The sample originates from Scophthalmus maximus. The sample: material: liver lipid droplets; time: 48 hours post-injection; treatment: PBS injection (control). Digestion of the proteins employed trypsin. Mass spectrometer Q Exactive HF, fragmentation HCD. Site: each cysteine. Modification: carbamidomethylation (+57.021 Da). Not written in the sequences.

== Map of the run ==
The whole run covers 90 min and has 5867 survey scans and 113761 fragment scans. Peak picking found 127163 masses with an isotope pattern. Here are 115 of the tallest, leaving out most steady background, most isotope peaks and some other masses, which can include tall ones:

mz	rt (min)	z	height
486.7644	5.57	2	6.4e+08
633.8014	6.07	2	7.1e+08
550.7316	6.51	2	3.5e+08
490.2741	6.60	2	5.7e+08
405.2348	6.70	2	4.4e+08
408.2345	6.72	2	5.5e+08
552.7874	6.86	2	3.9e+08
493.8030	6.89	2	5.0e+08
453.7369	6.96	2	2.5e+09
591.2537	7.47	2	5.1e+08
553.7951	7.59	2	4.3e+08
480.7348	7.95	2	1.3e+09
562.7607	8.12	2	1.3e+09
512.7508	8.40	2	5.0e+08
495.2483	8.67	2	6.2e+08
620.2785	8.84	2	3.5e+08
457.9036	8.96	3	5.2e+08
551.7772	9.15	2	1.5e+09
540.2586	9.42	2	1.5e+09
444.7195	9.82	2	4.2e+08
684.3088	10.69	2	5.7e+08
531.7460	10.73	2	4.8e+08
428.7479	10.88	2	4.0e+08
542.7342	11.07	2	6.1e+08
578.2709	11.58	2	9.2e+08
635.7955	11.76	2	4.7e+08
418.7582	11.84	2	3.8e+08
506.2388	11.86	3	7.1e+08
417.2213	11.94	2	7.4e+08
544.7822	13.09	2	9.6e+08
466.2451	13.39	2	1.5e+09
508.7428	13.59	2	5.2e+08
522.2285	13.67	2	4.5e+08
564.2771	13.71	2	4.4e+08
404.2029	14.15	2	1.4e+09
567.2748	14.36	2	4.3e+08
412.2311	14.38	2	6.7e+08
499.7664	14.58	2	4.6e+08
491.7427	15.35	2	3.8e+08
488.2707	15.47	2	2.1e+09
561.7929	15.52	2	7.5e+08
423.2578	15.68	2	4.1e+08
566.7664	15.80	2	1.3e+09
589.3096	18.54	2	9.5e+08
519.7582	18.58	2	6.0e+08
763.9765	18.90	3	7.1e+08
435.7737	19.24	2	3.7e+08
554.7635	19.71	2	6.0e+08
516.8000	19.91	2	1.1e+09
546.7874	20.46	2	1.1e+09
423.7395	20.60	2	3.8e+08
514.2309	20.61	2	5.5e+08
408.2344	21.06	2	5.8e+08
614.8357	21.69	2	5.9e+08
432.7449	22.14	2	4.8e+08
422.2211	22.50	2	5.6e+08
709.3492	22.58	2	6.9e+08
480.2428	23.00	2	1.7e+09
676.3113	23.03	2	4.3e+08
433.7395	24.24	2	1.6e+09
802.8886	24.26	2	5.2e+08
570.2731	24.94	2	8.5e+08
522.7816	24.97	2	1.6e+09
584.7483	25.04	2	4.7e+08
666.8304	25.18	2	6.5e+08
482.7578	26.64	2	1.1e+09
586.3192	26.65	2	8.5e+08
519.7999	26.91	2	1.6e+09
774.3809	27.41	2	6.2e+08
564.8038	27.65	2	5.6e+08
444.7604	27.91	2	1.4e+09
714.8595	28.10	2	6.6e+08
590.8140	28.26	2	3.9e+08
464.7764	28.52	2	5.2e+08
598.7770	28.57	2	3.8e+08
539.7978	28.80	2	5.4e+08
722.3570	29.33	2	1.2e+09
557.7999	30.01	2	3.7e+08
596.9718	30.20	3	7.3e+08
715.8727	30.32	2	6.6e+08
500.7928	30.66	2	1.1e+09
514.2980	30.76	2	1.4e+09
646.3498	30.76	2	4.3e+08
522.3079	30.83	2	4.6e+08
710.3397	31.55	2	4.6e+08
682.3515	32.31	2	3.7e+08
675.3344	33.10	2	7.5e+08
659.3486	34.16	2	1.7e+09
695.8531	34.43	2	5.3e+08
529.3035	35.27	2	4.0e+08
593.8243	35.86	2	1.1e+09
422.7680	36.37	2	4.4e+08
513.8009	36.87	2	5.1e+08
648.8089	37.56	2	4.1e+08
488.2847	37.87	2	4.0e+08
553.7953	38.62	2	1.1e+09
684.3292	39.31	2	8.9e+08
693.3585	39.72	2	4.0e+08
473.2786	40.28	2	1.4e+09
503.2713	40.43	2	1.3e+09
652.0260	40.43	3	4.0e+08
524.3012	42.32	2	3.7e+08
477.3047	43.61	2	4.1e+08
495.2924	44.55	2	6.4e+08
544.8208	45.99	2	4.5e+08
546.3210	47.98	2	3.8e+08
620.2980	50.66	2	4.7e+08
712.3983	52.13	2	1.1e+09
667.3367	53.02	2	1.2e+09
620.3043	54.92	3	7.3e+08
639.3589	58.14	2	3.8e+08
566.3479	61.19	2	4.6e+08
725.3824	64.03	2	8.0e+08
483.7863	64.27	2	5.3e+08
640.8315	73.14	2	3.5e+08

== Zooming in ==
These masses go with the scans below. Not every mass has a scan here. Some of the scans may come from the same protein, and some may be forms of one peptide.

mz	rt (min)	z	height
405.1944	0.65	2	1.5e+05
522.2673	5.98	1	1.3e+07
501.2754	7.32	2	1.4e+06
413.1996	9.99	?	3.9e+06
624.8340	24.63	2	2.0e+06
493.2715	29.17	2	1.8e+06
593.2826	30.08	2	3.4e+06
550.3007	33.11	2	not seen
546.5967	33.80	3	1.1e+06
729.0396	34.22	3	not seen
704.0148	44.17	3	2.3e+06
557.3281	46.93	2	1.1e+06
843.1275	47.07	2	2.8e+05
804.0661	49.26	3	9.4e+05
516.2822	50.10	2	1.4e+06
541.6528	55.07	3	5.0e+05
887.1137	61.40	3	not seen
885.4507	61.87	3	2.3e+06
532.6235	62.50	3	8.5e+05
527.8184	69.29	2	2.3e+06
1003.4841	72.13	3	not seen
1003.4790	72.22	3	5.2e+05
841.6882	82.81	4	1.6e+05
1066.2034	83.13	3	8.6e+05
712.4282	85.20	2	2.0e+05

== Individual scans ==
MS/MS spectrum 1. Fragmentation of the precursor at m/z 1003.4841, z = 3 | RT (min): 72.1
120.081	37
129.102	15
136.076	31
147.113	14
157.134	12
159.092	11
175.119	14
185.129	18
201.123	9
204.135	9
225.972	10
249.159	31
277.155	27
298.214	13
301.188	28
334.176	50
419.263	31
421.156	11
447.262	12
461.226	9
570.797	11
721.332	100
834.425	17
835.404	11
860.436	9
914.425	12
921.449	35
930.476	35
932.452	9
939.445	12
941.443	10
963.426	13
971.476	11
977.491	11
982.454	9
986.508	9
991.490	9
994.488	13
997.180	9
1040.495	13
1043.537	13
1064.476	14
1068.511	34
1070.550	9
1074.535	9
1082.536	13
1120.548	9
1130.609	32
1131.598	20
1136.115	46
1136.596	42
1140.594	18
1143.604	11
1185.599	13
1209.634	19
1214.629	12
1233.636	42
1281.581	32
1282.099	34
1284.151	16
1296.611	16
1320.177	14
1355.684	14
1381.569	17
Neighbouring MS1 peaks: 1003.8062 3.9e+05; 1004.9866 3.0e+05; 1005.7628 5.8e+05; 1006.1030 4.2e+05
Labelled peaks: 120.081 is immonium F; 129.102 is y1-H2O; 136.076 is immonium Y; 147.113 is y1; 204.135 is y2; 249.159 is a2; 277.155 is b2; 301.188 is y3; 334.176 is b3; 419.263 is a4; 421.156 is int PYC; 447.262 is b4; 461.226 is y4; 721.332 is y6; 834.425 is y7; 914.425 is b16^2+; 921.449 is y8; 1068.511 is y9; 1281.581 is y22^2+; 1296.611 is b11
Match: YLGIPGDKEYCITSDDLFSLPYCPGK
Reliability: strong, 90%
From: thioredoxin-disulfide reductase (NADPH) (F2P81_013123, A0A2U9BI95)

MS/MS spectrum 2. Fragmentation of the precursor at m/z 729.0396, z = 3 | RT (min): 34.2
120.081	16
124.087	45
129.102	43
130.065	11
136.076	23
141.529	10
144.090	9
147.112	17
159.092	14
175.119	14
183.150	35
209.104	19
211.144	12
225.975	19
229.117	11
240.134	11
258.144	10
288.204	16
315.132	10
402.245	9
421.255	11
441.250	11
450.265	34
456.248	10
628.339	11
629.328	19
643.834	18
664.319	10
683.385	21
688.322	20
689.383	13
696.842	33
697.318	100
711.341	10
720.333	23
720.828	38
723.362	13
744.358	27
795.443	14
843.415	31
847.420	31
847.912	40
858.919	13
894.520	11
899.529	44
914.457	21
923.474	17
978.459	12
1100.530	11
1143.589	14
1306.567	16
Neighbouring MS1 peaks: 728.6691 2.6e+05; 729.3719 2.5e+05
Labelled peaks: 129.102 is y1-H2O; 147.112 is y1; 240.134 is int VSA-H2O; 258.144 is int VSA; 315.132 is int AQD; 441.250 is y8-H2O^2+; 450.265 is y8^2+; 629.328 is b6; 689.383 is y6; 723.362 is parent-NH3^3+; 744.358 is b7; 843.415 is b8; 847.912 is b16-H2O^2+; 899.529 is y8; 914.457 is b9; 1143.589 is y10
Match: KNEVSADVAQDEPITDLNVK
Reliability: strong, 90%
From: Oxidation resistance protein 1 (F2P81_001515, A0A6A4TBL1)

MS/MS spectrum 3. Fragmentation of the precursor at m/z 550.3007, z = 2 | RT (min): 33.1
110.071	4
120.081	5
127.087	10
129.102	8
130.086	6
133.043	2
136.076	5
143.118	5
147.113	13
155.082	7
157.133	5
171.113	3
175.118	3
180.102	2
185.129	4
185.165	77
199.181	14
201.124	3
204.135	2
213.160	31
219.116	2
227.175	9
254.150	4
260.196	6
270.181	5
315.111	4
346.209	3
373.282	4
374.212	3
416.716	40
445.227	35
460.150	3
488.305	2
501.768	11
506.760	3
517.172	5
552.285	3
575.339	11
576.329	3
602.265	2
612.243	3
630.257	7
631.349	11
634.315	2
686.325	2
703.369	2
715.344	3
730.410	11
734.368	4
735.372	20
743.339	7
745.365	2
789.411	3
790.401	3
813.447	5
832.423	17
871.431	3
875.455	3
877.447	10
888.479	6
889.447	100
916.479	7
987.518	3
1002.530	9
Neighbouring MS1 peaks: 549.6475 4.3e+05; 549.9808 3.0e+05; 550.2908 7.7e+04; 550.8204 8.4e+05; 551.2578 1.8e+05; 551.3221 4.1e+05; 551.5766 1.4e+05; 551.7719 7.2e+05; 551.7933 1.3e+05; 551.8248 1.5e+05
Labelled peaks: nothing assigned
Match: unassigned

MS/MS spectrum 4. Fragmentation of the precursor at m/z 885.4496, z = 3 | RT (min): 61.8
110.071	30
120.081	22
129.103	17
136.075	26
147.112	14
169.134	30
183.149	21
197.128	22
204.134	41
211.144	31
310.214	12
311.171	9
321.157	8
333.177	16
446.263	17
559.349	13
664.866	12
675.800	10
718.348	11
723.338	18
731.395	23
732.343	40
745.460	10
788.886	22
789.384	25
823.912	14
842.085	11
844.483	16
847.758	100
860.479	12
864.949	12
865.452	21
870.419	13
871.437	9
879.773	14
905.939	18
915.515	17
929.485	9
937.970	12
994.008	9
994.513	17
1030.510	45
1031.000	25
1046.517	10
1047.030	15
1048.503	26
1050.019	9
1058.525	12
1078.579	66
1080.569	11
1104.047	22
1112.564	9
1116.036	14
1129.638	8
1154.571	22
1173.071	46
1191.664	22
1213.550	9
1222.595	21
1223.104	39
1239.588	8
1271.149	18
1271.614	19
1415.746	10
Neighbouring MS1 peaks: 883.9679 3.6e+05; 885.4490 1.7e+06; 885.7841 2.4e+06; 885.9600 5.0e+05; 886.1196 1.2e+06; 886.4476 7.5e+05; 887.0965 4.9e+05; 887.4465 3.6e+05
Labelled peaks: 110.071 is immonium H; 129.103 is y1-H2O; 136.075 is immonium Y; 147.112 is y1; 169.134 is int PV-CO; 183.149 is a2; 197.128 is int PV; 204.134 is y2; 211.144 is b2; 310.214 is b3; 311.171 is int PVN; 333.177 is y3; 446.263 is y4; 559.349 is y5; 664.866 is y12^2+; 723.338 is b13-H2O^2+; 731.395 is y7; 732.343 is b13^2+; 788.886 is b14^2+; 789.384 is b14^2+ 13C; 844.483 is y8; 847.758 is y23^3+; 865.452 is y16^2+; 870.419 is b15^2+; 879.773 is parent-NH3^3+; 905.939 is b16^2+; 915.515 is y9; 929.485 is y17^2+; 994.008 is y18^2+; 994.513 is y18^2+ 13C; 1048.503 is b19^2+; 1050.019 is y19-NH3^2+; 1058.525 is y19^2+; 1078.579 is y10; 1116.036 is y20^2+; 1173.071 is y21^2+; 1191.664 is y11; 1222.595 is y22^2+; 1223.104 is y22^2+ 13C; 1239.588 is b11; 1271.149 is y23^2+; 1415.746 is y13
Match: IPVNDEEQTNVSHIYAIGDILEGK
Reliability: very strong, 99%
From: thioredoxin-disulfide reductase (NADPH) (F2P81_013123, A0A2U9BI95)

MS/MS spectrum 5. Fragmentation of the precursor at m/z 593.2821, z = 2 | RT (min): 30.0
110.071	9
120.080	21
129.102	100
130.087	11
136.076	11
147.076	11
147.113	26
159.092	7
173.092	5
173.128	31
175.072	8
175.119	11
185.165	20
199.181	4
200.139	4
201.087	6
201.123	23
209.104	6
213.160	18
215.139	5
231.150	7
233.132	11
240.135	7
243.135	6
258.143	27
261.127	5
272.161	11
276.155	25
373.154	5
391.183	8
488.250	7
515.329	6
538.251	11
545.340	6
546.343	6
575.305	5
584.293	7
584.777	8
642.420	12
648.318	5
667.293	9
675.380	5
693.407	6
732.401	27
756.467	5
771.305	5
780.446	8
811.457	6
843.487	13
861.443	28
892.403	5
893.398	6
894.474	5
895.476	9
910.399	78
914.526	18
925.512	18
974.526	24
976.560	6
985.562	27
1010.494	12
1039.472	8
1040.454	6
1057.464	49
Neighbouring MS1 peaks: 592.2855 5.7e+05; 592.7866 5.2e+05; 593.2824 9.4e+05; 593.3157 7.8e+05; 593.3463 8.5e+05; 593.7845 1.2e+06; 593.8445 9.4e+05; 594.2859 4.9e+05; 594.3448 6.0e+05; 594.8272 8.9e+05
Labelled peaks: 120.080 is immonium F; 129.102 is y1-H2O; 130.087 is y1-NH3; 147.113 is y1; 159.092 is immonium W; 258.143 is y2-H2O; 276.155 is y2; 373.154 is int GWE; 391.183 is y3; 538.251 is y4; 584.777 is parent-NH3^2+; 648.318 is b5; 667.293 is y5; 892.403 is b7-H2O; 910.399 is b7; 1057.464 is y8
Match: KFGWEFDEK
Reliability: very strong, 99%
From: thioredoxin-disulfide reductase (NADPH) (F2P81_013123, A0A2U9BI95)
Another precursor seems to contribute: VLIEGSINSVR (2+), giving 175.119 is y1; 213.160 is b2; 675.380 is y6; 732.401 is y7; 861.443 is y8; 974.526 is y9

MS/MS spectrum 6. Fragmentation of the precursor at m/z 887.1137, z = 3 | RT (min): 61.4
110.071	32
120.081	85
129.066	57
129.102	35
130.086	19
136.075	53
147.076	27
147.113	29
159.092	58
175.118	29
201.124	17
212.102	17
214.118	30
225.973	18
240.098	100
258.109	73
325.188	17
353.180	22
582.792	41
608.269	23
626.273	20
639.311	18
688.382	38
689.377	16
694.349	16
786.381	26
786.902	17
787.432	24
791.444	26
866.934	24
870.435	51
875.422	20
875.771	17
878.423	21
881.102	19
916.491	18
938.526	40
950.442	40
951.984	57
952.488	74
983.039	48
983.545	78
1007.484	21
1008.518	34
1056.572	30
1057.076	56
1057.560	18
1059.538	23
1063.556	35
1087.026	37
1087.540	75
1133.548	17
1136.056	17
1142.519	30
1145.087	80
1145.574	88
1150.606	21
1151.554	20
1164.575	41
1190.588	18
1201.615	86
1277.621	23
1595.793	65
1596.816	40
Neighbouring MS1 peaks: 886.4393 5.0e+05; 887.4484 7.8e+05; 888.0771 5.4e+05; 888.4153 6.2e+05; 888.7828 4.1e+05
Labelled peaks: 110.071 is immonium H; 120.081 is immonium F; 129.102 is y1-H2O; 130.086 is y1-NH3; 147.113 is y1; 240.098 is b2-H2O; 258.109 is b2; 353.180 is b3-H2O; 626.273 is b6-H2O; 791.444 is y7; 866.934 is y15^2+; 881.102 is parent-H2O^3+; 938.526 is y8; 951.984 is y17^2+; 952.488 is y17^2+ 13C; 1008.518 is y18^2+; 1087.540 is y20^2+; 1136.056 is y21-H2O^2+; 1145.087 is y21^2+; 1201.615 is y22^2+; 1595.793 is y14
Match: EQLDGTIGIHPTCAEVFTTLEVTK
Reliability: strong, 90%
From: thioredoxin-disulfide reductase (NADPH) (F2P81_013123, A0A2U9BI95)

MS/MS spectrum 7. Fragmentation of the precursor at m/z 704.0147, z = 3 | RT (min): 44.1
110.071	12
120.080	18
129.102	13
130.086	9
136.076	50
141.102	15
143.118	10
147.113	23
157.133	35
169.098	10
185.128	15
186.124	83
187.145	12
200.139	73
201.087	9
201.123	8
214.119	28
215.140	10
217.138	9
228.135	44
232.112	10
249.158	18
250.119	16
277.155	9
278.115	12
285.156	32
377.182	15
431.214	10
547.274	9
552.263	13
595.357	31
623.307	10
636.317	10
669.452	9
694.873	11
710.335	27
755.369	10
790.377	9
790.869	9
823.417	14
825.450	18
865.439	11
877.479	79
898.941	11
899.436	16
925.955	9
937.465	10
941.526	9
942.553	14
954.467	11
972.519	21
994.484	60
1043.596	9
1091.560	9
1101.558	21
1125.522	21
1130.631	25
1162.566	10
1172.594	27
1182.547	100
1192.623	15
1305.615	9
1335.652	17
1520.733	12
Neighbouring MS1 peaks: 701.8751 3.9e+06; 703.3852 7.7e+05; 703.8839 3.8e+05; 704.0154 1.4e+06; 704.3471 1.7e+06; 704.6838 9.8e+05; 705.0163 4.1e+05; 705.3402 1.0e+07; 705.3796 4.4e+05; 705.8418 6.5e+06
Labelled peaks: 110.071 is immonium H; 120.080 is immonium F; 129.102 is y1-H2O; 130.086 is y1-NH3; 136.076 is immonium Y; 147.113 is y1; 186.124 is a2; 214.119 is b2; 285.156 is int VNA; 377.182 is int VNY; 595.357 is y5; 825.450 is y7; 972.519 is y8; 1101.558 is y9; 1172.594 is y10; 1335.652 is y11; 1520.733 is y13
Match: NVNYVNAYAEFTEPHTIK
Reliability: very strong, 98%
From: thioredoxin-disulfide reductase (NADPH) (F2P81_013123, A0A2U9BI95)

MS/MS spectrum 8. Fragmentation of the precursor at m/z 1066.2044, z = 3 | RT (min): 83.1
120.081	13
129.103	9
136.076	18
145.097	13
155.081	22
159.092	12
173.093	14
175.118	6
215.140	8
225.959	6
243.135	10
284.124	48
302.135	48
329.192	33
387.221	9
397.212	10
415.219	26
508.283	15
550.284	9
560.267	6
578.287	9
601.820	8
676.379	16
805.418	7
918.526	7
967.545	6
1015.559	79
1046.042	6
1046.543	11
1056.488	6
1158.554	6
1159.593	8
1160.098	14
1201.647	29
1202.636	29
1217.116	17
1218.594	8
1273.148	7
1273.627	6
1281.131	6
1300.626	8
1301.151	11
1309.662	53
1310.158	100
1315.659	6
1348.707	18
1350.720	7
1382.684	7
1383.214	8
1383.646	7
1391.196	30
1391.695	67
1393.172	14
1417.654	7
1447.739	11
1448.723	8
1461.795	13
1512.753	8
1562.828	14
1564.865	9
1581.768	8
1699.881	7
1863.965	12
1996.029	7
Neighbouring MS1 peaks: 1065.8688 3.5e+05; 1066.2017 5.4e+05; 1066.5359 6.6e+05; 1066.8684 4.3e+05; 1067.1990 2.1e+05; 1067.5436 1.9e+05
Labelled peaks: 120.081 is immonium F; 136.076 is immonium Y; 145.097 is a2; 155.081 is b2-H2O; 159.092 is immonium W; 173.093 is b2; 175.118 is y1; 215.140 is int TL; 243.135 is int EL; 284.124 is b3-H2O; 302.135 is b3; 329.192 is y3; 387.221 is a4; 397.212 is b4-H2O; 415.219 is b4; 508.283 is y9^2+; 550.284 is a5; 560.267 is b5-H2O; 578.287 is b5; 676.379 is y6; 805.418 is y7; 1015.559 is y9; 1046.042 is y17^2+; 1046.543 is y17^2+ 13C; 1159.593 is y19^2+; 1160.098 is y19^2+ 13C; 1201.647 is y10; 1217.116 is y20^2+; 1281.131 is y21^2+; 1300.626 is y22-H2O^2+; 1301.151 is y22-NH3^2+; 1309.662 is y22^2+; 1310.158 is y22^2+ 13C; 1348.707 is y11; 1382.684 is y23-NH3^2+; 1391.196 is y23^2+; 1391.695 is y23^2+ 13C; 1447.739 is y24^2+; 1461.795 is y12; 1562.828 is y13; 1699.881 is y14
Match: ATELYGQDNIEVYHTLFWPLEFTVPGR selected as M+1
Reliability: very strong, 99%
From: thioredoxin-disulfide reductase (NADPH) (F2P81_013123, A0A2U9BI95)

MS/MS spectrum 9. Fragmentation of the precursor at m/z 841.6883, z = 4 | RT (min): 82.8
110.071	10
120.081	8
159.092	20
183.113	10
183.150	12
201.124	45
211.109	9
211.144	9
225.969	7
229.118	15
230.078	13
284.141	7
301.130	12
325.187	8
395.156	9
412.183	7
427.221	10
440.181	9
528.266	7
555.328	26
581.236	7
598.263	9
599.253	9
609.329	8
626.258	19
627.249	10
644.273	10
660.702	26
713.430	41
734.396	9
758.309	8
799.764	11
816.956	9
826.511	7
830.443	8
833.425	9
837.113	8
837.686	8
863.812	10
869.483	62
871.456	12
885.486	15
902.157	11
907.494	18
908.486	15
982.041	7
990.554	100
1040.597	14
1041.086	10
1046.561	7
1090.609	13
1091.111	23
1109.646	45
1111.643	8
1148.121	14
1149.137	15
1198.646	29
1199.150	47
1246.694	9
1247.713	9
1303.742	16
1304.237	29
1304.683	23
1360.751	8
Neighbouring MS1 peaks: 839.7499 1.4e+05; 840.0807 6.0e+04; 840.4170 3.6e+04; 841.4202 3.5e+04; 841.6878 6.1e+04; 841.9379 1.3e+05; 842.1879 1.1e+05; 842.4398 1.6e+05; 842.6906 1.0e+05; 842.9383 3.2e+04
Labelled peaks: 110.071 is immonium H; 159.092 is immonium W; 183.150 is int PL-CO; 201.124 is a2; 211.109 is b2-H2O; 211.144 is int PL; 229.118 is b2; 230.078 is int DN; 284.141 is int PW; 301.130 is int NW; 325.187 is int NPL; 427.221 is int PLTD; 440.181 is b4-H2O; 528.266 is int PLTDT; 555.328 is y9^2+; 626.258 is b5-H2O; 627.249 is b5-NH3; 644.273 is b5; 660.702 is y16^3+; 713.430 is y6; 734.396 is int PIHSWI; 758.309 is b6; 816.956 is y13^2+; 826.511 is y7; 869.483 is y22^3+; 885.486 is y14^2+; 907.494 is y23^3+; 982.041 is y16-NH3^2+; 990.554 is y16^2+; 1090.609 is y18^2+; 1091.111 is y18^2+ 13C; 1109.646 is y9; 1148.121 is y19^2+; 1198.646 is y20^2+; 1199.150 is y20^2+ 13C; 1246.694 is y10; 1360.751 is y23^2+
Match: EVDNWNPLTDTVPIHSWIHPWLPLLQSR
Reliability: very strong, 99%
From: Tuftelin-interacting protein 11 (tfip11, A0A8D3AHD6)

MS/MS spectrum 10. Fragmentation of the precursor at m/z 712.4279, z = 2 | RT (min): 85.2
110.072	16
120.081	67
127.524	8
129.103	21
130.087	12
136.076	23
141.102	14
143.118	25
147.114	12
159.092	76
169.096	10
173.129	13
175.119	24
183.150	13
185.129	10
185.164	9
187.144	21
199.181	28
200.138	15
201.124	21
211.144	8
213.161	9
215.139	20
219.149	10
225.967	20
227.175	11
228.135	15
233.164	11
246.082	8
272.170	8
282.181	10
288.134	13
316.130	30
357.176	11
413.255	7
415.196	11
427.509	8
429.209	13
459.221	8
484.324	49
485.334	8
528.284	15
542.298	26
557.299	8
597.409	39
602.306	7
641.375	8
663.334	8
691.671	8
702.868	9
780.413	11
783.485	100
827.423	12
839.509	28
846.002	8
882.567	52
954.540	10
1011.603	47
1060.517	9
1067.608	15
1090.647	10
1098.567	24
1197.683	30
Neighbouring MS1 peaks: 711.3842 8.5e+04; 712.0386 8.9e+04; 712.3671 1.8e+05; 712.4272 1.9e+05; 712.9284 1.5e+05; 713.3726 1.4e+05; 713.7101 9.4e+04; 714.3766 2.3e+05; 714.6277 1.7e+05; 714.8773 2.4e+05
Labelled peaks: 159.092 is immonium W; 175.119 is y1; 183.150 is int IP-CO; 185.164 is int VI-CO; 199.181 is a2; 211.144 is int IP; 213.161 is int VI; 227.175 is b2; 288.134 is int WE-CO; 316.130 is int WE; 413.255 is b3; 415.196 is int WEV; 484.324 is y4; 528.284 is int LWEV; 542.298 is b4; 597.409 is y5; 641.375 is b5; 783.485 is y6; 882.567 is y7; 1011.603 is y8; 1197.683 is y9
Match: LLWEVWIPVIR
Reliability: very strong, 99%
From: Tuftelin-interacting protein 11 (tfip11, A0A8D3AHD6)

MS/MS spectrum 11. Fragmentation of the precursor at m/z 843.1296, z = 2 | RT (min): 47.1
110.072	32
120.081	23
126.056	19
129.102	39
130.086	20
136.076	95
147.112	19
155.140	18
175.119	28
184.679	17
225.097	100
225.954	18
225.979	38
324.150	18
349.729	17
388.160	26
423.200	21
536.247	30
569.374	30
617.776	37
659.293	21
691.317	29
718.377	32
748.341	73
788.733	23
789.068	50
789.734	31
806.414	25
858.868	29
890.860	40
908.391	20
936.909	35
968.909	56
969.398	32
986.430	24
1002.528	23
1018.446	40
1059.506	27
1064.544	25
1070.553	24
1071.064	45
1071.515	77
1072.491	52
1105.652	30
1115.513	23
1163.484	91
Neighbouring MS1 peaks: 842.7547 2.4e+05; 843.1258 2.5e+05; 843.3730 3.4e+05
Labelled peaks: nothing assigned
Match: unknown

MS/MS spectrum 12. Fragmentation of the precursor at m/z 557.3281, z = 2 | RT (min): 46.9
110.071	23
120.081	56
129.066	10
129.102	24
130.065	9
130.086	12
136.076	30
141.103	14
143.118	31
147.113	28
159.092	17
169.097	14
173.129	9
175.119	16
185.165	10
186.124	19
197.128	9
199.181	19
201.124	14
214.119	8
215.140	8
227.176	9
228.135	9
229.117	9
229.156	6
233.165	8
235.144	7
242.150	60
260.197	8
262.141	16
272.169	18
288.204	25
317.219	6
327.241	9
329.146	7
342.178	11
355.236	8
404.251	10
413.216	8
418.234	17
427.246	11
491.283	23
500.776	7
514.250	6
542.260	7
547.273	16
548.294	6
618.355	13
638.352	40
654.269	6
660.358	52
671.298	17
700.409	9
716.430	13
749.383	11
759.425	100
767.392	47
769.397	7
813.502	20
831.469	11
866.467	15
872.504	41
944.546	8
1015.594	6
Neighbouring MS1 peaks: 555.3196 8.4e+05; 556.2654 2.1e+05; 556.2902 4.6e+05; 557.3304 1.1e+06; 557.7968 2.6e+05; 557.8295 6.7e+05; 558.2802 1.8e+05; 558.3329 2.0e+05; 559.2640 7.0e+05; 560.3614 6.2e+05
Labelled peaks: 129.066 is b2; 129.102 is y1-H2O; 130.086 is y1-NH3; 147.113 is y1; 242.150 is b3; 262.141 is y2; 327.241 is a4; 355.236 is b4; 418.234 is y4; 547.273 is y5; 660.358 is y6; 759.425 is y7; 872.504 is y8
Match: GALIVLEGVDK
Reliability: very strong, 99%
From: Thymidylate kinase (F2P81_006107, A0A2U9C4G6)
Another precursor seems to contribute: NVQAEEMVEFSSGLK (3+), giving 214.119 is b2; 260.197 is y2; 317.219 is y3; 342.178 is b3; 404.251 is y4; 413.216 is b4; 491.283 is y5; 542.260 is b5; 638.352 is y6; 671.298 is b6; 767.392 is y7; 866.467 is y8

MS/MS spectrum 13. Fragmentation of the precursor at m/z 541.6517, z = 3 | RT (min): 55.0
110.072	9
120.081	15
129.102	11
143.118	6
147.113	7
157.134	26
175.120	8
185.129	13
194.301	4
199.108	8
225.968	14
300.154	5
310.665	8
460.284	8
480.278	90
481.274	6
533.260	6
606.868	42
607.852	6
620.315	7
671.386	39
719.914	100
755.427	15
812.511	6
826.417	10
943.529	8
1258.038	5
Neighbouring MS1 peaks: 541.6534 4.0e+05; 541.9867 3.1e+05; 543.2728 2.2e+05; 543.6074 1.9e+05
Labelled peaks: 157.134 is a2; 175.120 is y1; 185.129 is b2; 310.665 is y5^2+; 460.284 is y4; 480.278 is y12^3+; 606.868 is y10^2+; 620.315 is y5; 671.386 is y11^2+; 719.914 is y12^2+; 755.427 is y13^2+; 943.529 is y8
Match: IAPELRPLLCSVVR
Reliability: very strong, 99%
From: BRISC and BRCA1-A complex member 2 (BABAM2, A0A2U9CKA8)

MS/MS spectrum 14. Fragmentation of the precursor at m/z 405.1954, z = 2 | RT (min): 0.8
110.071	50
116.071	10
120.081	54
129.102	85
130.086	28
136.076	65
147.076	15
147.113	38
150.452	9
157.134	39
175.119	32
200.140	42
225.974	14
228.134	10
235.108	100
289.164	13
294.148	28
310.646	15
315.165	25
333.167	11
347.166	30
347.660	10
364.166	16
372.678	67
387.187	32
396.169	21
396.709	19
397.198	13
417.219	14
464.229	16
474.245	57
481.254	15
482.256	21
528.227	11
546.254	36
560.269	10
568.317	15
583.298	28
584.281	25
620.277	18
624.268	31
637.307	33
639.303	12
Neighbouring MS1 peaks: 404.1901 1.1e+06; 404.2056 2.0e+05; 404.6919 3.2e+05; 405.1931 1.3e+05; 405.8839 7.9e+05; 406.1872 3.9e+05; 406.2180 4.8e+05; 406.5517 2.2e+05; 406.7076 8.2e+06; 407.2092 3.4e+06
Labelled peaks: nothing assigned
Match: unknown

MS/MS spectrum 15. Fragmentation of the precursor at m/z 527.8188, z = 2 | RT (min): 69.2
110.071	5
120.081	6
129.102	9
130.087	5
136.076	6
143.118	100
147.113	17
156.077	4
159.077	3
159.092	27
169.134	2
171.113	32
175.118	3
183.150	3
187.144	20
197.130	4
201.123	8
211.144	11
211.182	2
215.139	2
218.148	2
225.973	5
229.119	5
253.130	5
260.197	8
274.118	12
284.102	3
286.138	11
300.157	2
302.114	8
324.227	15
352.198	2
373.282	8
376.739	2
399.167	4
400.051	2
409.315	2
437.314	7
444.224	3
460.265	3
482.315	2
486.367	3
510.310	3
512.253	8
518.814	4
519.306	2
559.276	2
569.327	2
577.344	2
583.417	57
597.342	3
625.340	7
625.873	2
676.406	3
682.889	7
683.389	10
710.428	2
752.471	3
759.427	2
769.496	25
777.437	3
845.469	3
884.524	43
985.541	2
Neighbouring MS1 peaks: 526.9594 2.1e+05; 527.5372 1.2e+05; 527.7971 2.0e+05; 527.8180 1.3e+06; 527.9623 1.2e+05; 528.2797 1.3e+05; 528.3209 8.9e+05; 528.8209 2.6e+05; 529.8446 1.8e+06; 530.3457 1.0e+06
Labelled peaks: 129.102 is y1-H2O; 130.087 is y1-NH3; 143.118 is a2; 147.113 is y1; 159.092 is immonium W; 171.113 is b2; 183.150 is int PL-CO; 201.123 is int LD-CO; 211.144 is int PL; 229.119 is int LD; 260.197 is y2; 274.118 is int DW-CO; 286.138 is b3; 302.114 is int DW; 324.227 is int PLI; 373.282 is y3; 376.739 is y6-NH3^2+; 399.167 is int DWP; 437.314 is int PLII; 486.367 is y4; 510.310 is int WPLI; 512.253 is int LDWP; 518.814 is parent-H2O^2+; 519.306 is parent-NH3^2+; 583.417 is y5; 752.471 is y6-NH3; 769.496 is y6; 777.437 is b7-H2O; 884.524 is y7
Match: GLDWPLIIK
Reliability: very strong, 99%
From: Beta-glucuronidase (gusb, A0A8D3BVU1)

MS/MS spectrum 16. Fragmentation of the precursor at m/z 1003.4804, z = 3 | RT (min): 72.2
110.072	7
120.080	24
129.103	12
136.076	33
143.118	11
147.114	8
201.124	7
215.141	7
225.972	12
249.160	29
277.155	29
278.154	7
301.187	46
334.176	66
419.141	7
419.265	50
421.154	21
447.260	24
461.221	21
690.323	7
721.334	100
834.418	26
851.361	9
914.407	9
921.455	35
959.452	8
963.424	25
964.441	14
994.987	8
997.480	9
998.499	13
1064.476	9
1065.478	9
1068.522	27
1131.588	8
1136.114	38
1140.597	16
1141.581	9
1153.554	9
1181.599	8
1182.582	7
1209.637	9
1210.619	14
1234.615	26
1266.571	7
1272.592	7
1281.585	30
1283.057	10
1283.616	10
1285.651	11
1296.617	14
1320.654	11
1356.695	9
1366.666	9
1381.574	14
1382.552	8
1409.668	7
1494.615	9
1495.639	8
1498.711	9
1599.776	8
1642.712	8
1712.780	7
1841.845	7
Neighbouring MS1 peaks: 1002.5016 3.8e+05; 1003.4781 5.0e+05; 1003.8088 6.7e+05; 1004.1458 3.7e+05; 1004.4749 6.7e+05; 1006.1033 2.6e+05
The same precursor as scan 1 and at about the same time. The peaks in common include that scan's y1, y3, y4, y6, y7, y8, y9 and y22^2+.
Labelled peaks: 120.080 is immonium F; 129.103 is y1-H2O; 136.076 is immonium Y; 147.114 is y1; 201.124 is int SL; 215.141 is int IT; 249.160 is a2; 277.155 is b2; 301.187 is y3; 334.176 is b3; 419.141 is int TSDD; 419.265 is a4; 421.154 is int PYC; 447.260 is b4; 461.221 is y4; 721.334 is y6; 834.418 is y7; 914.407 is b16^2+; 921.455 is y8; 997.480 is parent-H2O^3+; 1068.522 is y9; 1181.599 is y10; 1272.592 is y22-H2O^2+; 1281.585 is y22^2+; 1409.668 is b12; 1498.711 is y13; 1712.780 is b15
Match: YLGIPGDKEYCITSDDLFSLPYCPGK
Reliability: strong, 90%
From: thioredoxin-disulfide reductase (NADPH) (F2P81_013123, A0A2U9BI95)

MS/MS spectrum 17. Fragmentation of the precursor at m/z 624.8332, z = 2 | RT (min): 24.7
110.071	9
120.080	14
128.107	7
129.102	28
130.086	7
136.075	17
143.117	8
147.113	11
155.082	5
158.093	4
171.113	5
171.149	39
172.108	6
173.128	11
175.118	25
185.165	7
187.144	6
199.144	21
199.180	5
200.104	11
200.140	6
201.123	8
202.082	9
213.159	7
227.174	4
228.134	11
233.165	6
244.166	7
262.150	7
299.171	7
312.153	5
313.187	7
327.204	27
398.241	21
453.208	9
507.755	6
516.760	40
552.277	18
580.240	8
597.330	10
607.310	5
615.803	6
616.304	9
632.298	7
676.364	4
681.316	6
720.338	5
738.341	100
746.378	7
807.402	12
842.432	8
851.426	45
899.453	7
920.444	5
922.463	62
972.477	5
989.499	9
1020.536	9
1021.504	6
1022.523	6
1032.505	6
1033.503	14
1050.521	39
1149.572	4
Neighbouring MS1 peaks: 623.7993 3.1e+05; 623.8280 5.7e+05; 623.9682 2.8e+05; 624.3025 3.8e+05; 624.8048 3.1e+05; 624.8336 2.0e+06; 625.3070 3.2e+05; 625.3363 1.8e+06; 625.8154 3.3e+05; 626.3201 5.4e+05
Labelled peaks: 136.075 is immonium Y; 143.117 is int IG-CO; 158.093 is y1-NH3; 171.113 is int IG; 171.149 is a2; 172.108 is int QA-CO; 175.118 is y1; 199.144 is b2; 200.104 is int QA; 200.140 is int VQ-CO; 228.134 is int VQ; 299.171 is int VQA; 313.187 is int QAI; 327.204 is b3; 398.241 is b4; 453.208 is y3; 516.760 is y9-H2O^2+; 552.277 is y4; 681.316 is y5; 720.338 is y6-H2O; 738.341 is y6; 851.426 is y7; 922.463 is y8; 1032.505 is y9-H2O; 1033.503 is y9-NH3; 1050.521 is y9
Match: VVQAIGEVYDR
Reliability: very strong, 99%
From: Glycolipid transfer protein domain containing 2b (gltpd2b, A0A2U9B8T3)

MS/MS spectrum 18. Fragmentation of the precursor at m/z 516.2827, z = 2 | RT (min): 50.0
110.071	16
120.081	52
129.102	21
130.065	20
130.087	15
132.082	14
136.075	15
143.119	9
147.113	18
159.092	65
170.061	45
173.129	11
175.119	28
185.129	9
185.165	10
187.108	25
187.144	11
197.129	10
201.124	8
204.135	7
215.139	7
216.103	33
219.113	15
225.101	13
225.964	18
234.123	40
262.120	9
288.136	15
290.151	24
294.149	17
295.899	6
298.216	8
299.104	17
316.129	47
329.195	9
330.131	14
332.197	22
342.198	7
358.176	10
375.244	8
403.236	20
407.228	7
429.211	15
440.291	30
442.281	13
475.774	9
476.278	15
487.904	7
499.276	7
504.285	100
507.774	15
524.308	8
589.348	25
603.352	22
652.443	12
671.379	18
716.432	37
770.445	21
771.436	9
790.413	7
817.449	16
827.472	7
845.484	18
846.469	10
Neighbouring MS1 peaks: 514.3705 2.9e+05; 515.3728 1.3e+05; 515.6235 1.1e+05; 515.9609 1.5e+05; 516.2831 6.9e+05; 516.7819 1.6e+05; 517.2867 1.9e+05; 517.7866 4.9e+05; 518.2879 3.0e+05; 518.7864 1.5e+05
Labelled peaks: 129.102 is y1-H2O; 130.087 is y1-NH3; 147.113 is y1; 159.092 is immonium W; 288.136 is a2; 294.149 is y2; 316.129 is b2; 407.228 is y3; 429.211 is b3; 504.285 is y4; 507.774 is parent-NH3^2+; 603.352 is y5; 652.443 is y6-CH4SO; 716.432 is y6; 827.472 is y7-H2O; 845.484 is y7
Match: WELVPLM[Oxidation]K
Reliability: very strong, 99%
From: Thymidylate kinase (F2P81_006107, A0A2U9C4G6)

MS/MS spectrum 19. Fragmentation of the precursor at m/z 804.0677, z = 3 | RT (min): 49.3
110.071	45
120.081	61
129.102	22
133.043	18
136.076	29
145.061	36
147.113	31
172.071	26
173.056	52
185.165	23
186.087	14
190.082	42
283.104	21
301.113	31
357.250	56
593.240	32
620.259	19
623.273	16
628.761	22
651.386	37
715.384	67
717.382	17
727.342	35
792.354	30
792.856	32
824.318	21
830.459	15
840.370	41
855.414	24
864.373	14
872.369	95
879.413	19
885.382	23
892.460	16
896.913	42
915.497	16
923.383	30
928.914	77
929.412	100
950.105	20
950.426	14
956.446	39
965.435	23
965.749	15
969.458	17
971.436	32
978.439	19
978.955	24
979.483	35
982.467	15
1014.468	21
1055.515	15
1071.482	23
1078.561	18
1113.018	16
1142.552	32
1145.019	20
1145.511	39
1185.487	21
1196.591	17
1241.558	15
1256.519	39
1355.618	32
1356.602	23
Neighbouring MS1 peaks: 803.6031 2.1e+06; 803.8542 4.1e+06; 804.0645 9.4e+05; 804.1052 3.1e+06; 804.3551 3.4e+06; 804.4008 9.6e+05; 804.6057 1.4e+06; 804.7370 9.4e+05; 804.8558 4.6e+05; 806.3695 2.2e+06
Labelled peaks: 110.071 is immonium H; 120.081 is immonium F; 129.102 is y1-H2O; 136.076 is immonium Y; 147.113 is y1; 185.165 is a2; 717.382 is b6; 727.342 is y7; 830.459 is b7; 855.414 is y8; 956.446 is y9; 1055.515 is y10; 1241.558 is y12
Match: VIGFHYLGPNAGEVTQGFGTAM[Oxidation]K
Reliability: strong, 90%
From: thioredoxin-disulfide reductase (NADPH) (F2P81_013123, A0A2U9BI95)
Another precursor seems to contribute: DGQEEQHVFDAVICCSGHYTYPNM[Oxidation]PLK (4+), giving 173.056 is b2; 301.113 is b3; 357.250 is y3; 715.384 is y6; 824.318 is b7; 923.383 is b8; 979.483 is y8; 1142.552 is y9; 1256.519 is b11

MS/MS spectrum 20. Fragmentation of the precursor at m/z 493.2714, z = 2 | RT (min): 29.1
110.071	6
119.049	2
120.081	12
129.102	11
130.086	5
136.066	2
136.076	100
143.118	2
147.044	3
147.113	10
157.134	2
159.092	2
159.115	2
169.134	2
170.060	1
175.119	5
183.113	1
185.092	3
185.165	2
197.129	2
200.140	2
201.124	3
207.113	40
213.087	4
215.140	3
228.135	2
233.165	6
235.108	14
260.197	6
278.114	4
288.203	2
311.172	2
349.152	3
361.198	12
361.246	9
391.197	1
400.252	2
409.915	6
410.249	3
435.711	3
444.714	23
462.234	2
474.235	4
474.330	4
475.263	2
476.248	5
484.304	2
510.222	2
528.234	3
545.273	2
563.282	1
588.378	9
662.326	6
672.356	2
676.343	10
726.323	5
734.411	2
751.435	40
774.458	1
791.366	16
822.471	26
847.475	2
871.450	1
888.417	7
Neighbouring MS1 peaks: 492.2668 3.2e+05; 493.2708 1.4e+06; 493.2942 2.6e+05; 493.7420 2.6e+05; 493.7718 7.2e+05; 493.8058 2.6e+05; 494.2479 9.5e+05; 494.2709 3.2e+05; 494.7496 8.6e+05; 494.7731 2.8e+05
Labelled peaks: 129.102 is y1-H2O; 130.086 is y1-NH3; 136.076 is immonium Y; 147.113 is y1; 197.129 is int IT-H2O; 200.140 is int NI-CO; 207.113 is a2; 215.140 is int IT; 228.135 is int NI; 235.108 is b2; 260.197 is y2; 278.114 is int YN; 349.152 is int AYN; 361.246 is y3; 391.197 is int YNI; 462.234 is int AYNI; 474.330 is y4; 588.378 is y5; 734.411 is y6-NH3; 751.435 is y6; 822.471 is y7
Match: YAYNITLK
Reliability: very strong, 99%
From: Translation initiation factor eIF2B subunit epsilon (eif2b5, A0A8D3CGS6)

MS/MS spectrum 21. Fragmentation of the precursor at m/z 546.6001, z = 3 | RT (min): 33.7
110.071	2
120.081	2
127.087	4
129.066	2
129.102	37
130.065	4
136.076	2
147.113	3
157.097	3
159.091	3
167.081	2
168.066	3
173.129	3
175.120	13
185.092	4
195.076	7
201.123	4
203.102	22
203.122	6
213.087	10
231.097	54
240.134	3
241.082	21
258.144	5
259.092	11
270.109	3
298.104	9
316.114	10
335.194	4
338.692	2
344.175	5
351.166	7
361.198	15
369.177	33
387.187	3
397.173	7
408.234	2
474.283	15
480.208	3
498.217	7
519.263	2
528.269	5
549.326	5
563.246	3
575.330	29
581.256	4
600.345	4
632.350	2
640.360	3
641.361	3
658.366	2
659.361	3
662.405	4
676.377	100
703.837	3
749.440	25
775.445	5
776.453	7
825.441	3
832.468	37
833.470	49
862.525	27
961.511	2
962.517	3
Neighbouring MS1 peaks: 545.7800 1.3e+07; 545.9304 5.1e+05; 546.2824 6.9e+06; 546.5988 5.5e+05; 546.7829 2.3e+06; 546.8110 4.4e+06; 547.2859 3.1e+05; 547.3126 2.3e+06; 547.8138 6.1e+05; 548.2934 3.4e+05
Labelled peaks: 110.071 is immonium H; 120.081 is immonium F; 129.102 is y1-H2O; 136.076 is immonium Y; 147.113 is y1; 203.122 is a2; 258.144 is y2-NH3; 519.263 is y4-H2O; 703.837 is y11^2+
Match: MVLQNYHDVFDQK selected as M+1
Reliability: very weak, 25%
Not ruled out: QVMRAGSRMDETEK (very weak, 5%)
The evidence is split between these peptides.
From: Beta-glucuronidase (gusb, A0A8D3BVU1), if the peptide is right

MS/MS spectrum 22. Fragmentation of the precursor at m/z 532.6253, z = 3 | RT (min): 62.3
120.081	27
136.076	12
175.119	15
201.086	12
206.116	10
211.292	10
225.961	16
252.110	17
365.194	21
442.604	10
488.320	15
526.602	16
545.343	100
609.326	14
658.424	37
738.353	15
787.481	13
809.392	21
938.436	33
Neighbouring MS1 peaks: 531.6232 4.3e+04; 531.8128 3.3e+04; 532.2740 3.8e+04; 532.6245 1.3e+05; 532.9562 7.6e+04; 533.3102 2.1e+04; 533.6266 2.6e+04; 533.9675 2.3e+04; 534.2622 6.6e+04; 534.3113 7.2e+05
Labelled peaks: 120.081 is immonium F; 175.119 is y1; 201.086 is int EA; 252.110 is b3; 365.194 is b4; 488.320 is y4; 545.343 is y5; 609.326 is b6; 658.424 is y6; 738.353 is b7; 787.481 is y7; 809.392 is b8; 938.436 is b9
Match: GGHLPFEAEIGSLIR
Reliability: very strong, 99%
From: Beta-glucuronidase (gusb, A0A8D3BVU1)

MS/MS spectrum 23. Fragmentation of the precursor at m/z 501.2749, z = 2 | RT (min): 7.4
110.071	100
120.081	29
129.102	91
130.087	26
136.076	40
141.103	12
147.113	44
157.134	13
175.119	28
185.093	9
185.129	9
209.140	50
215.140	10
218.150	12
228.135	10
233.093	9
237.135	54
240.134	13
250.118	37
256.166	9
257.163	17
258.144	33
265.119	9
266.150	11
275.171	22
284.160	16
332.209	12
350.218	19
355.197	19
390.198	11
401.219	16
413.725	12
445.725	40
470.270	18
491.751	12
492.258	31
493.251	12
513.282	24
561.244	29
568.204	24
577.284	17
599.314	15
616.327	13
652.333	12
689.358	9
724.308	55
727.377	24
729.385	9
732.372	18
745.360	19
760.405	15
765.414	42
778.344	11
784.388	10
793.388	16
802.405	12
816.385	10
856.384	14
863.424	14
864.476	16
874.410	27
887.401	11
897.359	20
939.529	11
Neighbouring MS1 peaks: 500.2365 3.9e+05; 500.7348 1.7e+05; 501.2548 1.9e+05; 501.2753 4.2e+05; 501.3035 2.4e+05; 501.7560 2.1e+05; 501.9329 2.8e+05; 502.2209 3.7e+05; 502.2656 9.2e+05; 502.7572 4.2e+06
Labelled peaks: 110.071 is immonium H; 129.102 is y1-H2O; 130.087 is y1-NH3; 136.076 is immonium Y; 147.113 is y1; 209.140 is a2; 237.135 is b2; 257.163 is y2-H2O; 258.144 is y2-NH3; 275.171 is y2; 332.209 is b3-H2O; 350.218 is b3; 390.198 is y3; 513.282 is b4; 652.333 is y5; 727.377 is b6; 765.414 is y6; 864.476 is y7
Match: HVIYVDQK
Reliability: very strong, 99%
From: long-chain-fatty-acid--CoA ligase (acsl4a, A0A2U9C9T7)

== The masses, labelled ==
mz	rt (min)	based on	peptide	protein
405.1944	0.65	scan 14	no label	-
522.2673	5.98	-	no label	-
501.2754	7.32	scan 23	HVIYVDQK	acsl4a
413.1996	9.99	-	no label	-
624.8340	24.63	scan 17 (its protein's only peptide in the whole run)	VVQAIGEVYDR	gltpd2b (rests on one peptide)
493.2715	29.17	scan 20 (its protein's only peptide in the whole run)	YAYNITLK	eif2b5 (rests on one peptide)
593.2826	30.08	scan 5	KFGWEFDEK	thioredoxin-disulfide reductase (NADPH) (A0A2U9BI95)
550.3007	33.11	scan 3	no label	-
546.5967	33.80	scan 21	MVLQNYHDVFDQK selected as M+1 (only a guess)	gusb, if the peptide is right
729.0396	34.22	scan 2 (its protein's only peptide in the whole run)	KNEVSADVAQDEPITDLNVK	Oxidation resistance protein 1 (A0A6A4TBL1) (rests on one peptide)
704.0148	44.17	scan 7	NVNYVNAYAEFTEPHTIK	thioredoxin-disulfide reductase (NADPH) (A0A2U9BI95)
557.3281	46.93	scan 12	GALIVLEGVDK	Thymidylate kinase (A0A2U9C4G6)
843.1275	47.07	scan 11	no label	-
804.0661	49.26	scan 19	VIGFHYLGPNAGEVTQGFGTAM[Oxidation]K	thioredoxin-disulfide reductase (NADPH) (A0A2U9BI95)
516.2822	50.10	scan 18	WELVPLM[Oxidation]K	Thymidylate kinase (A0A2U9C4G6)
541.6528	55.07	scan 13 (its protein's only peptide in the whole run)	IAPELRPLLCSVVR	BABAM2 (rests on one peptide)
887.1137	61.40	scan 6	EQLDGTIGIHPTCAEVFTTLEVTK	thioredoxin-disulfide reductase (NADPH) (A0A2U9BI95)
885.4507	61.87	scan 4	IPVNDEEQTNVSHIYAIGDILEGK	thioredoxin-disulfide reductase (NADPH) (A0A2U9BI95)
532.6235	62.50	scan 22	GGHLPFEAEIGSLIR	gusb
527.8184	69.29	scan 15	GLDWPLIIK	gusb
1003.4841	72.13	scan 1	YLGIPGDKEYCITSDDLFSLPYCPGK	thioredoxin-disulfide reductase (NADPH) (A0A2U9BI95)
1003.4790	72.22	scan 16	YLGIPGDKEYCITSDDLFSLPYCPGK	thioredoxin-disulfide reductase (NADPH) (A0A2U9BI95)
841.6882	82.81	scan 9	EVDNWNPLTDTVPIHSWIHPWLPLLQSR	tfip11
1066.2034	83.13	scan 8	ATELYGQDNIEVYHTLFWPLEFTVPGR selected as M+1	thioredoxin-disulfide reductase (NADPH) (A0A2U9BI95)
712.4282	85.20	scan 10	LLWEVWIPVIR	tfip11

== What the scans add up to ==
- Scans 1, 4, 5, 6, 7, 8, 16 and 19: 7 peptides of thioredoxin-disulfide reductase (NADPH) (F2P81_013123, A0A2U9BI95). These scans cover residues 188-196, 227-244, 270-295, 419-442, 493-519, 538-560 and 566-589 of its 600 residues.
- Scans 9 and 10: 2 peptides of Tuftelin-interacting protein 11 (tfip11, A0A8D3AHD6). These scans cover residues 481-491 and 536-563 of its 835 residues.
- Scans 12 and 18: 2 peptides of Thymidylate kinase (F2P81_006107, A0A2U9C4G6). These scans cover residues 6-16 and 77-84 of its 212 residues.
- Scans 15 and 22: 2 peptides of Beta-glucuronidase (gusb, A0A8D3BVU1). These scans cover residues 144-158 and 359-367 of its 645 residues. Scan 21 may belong here too.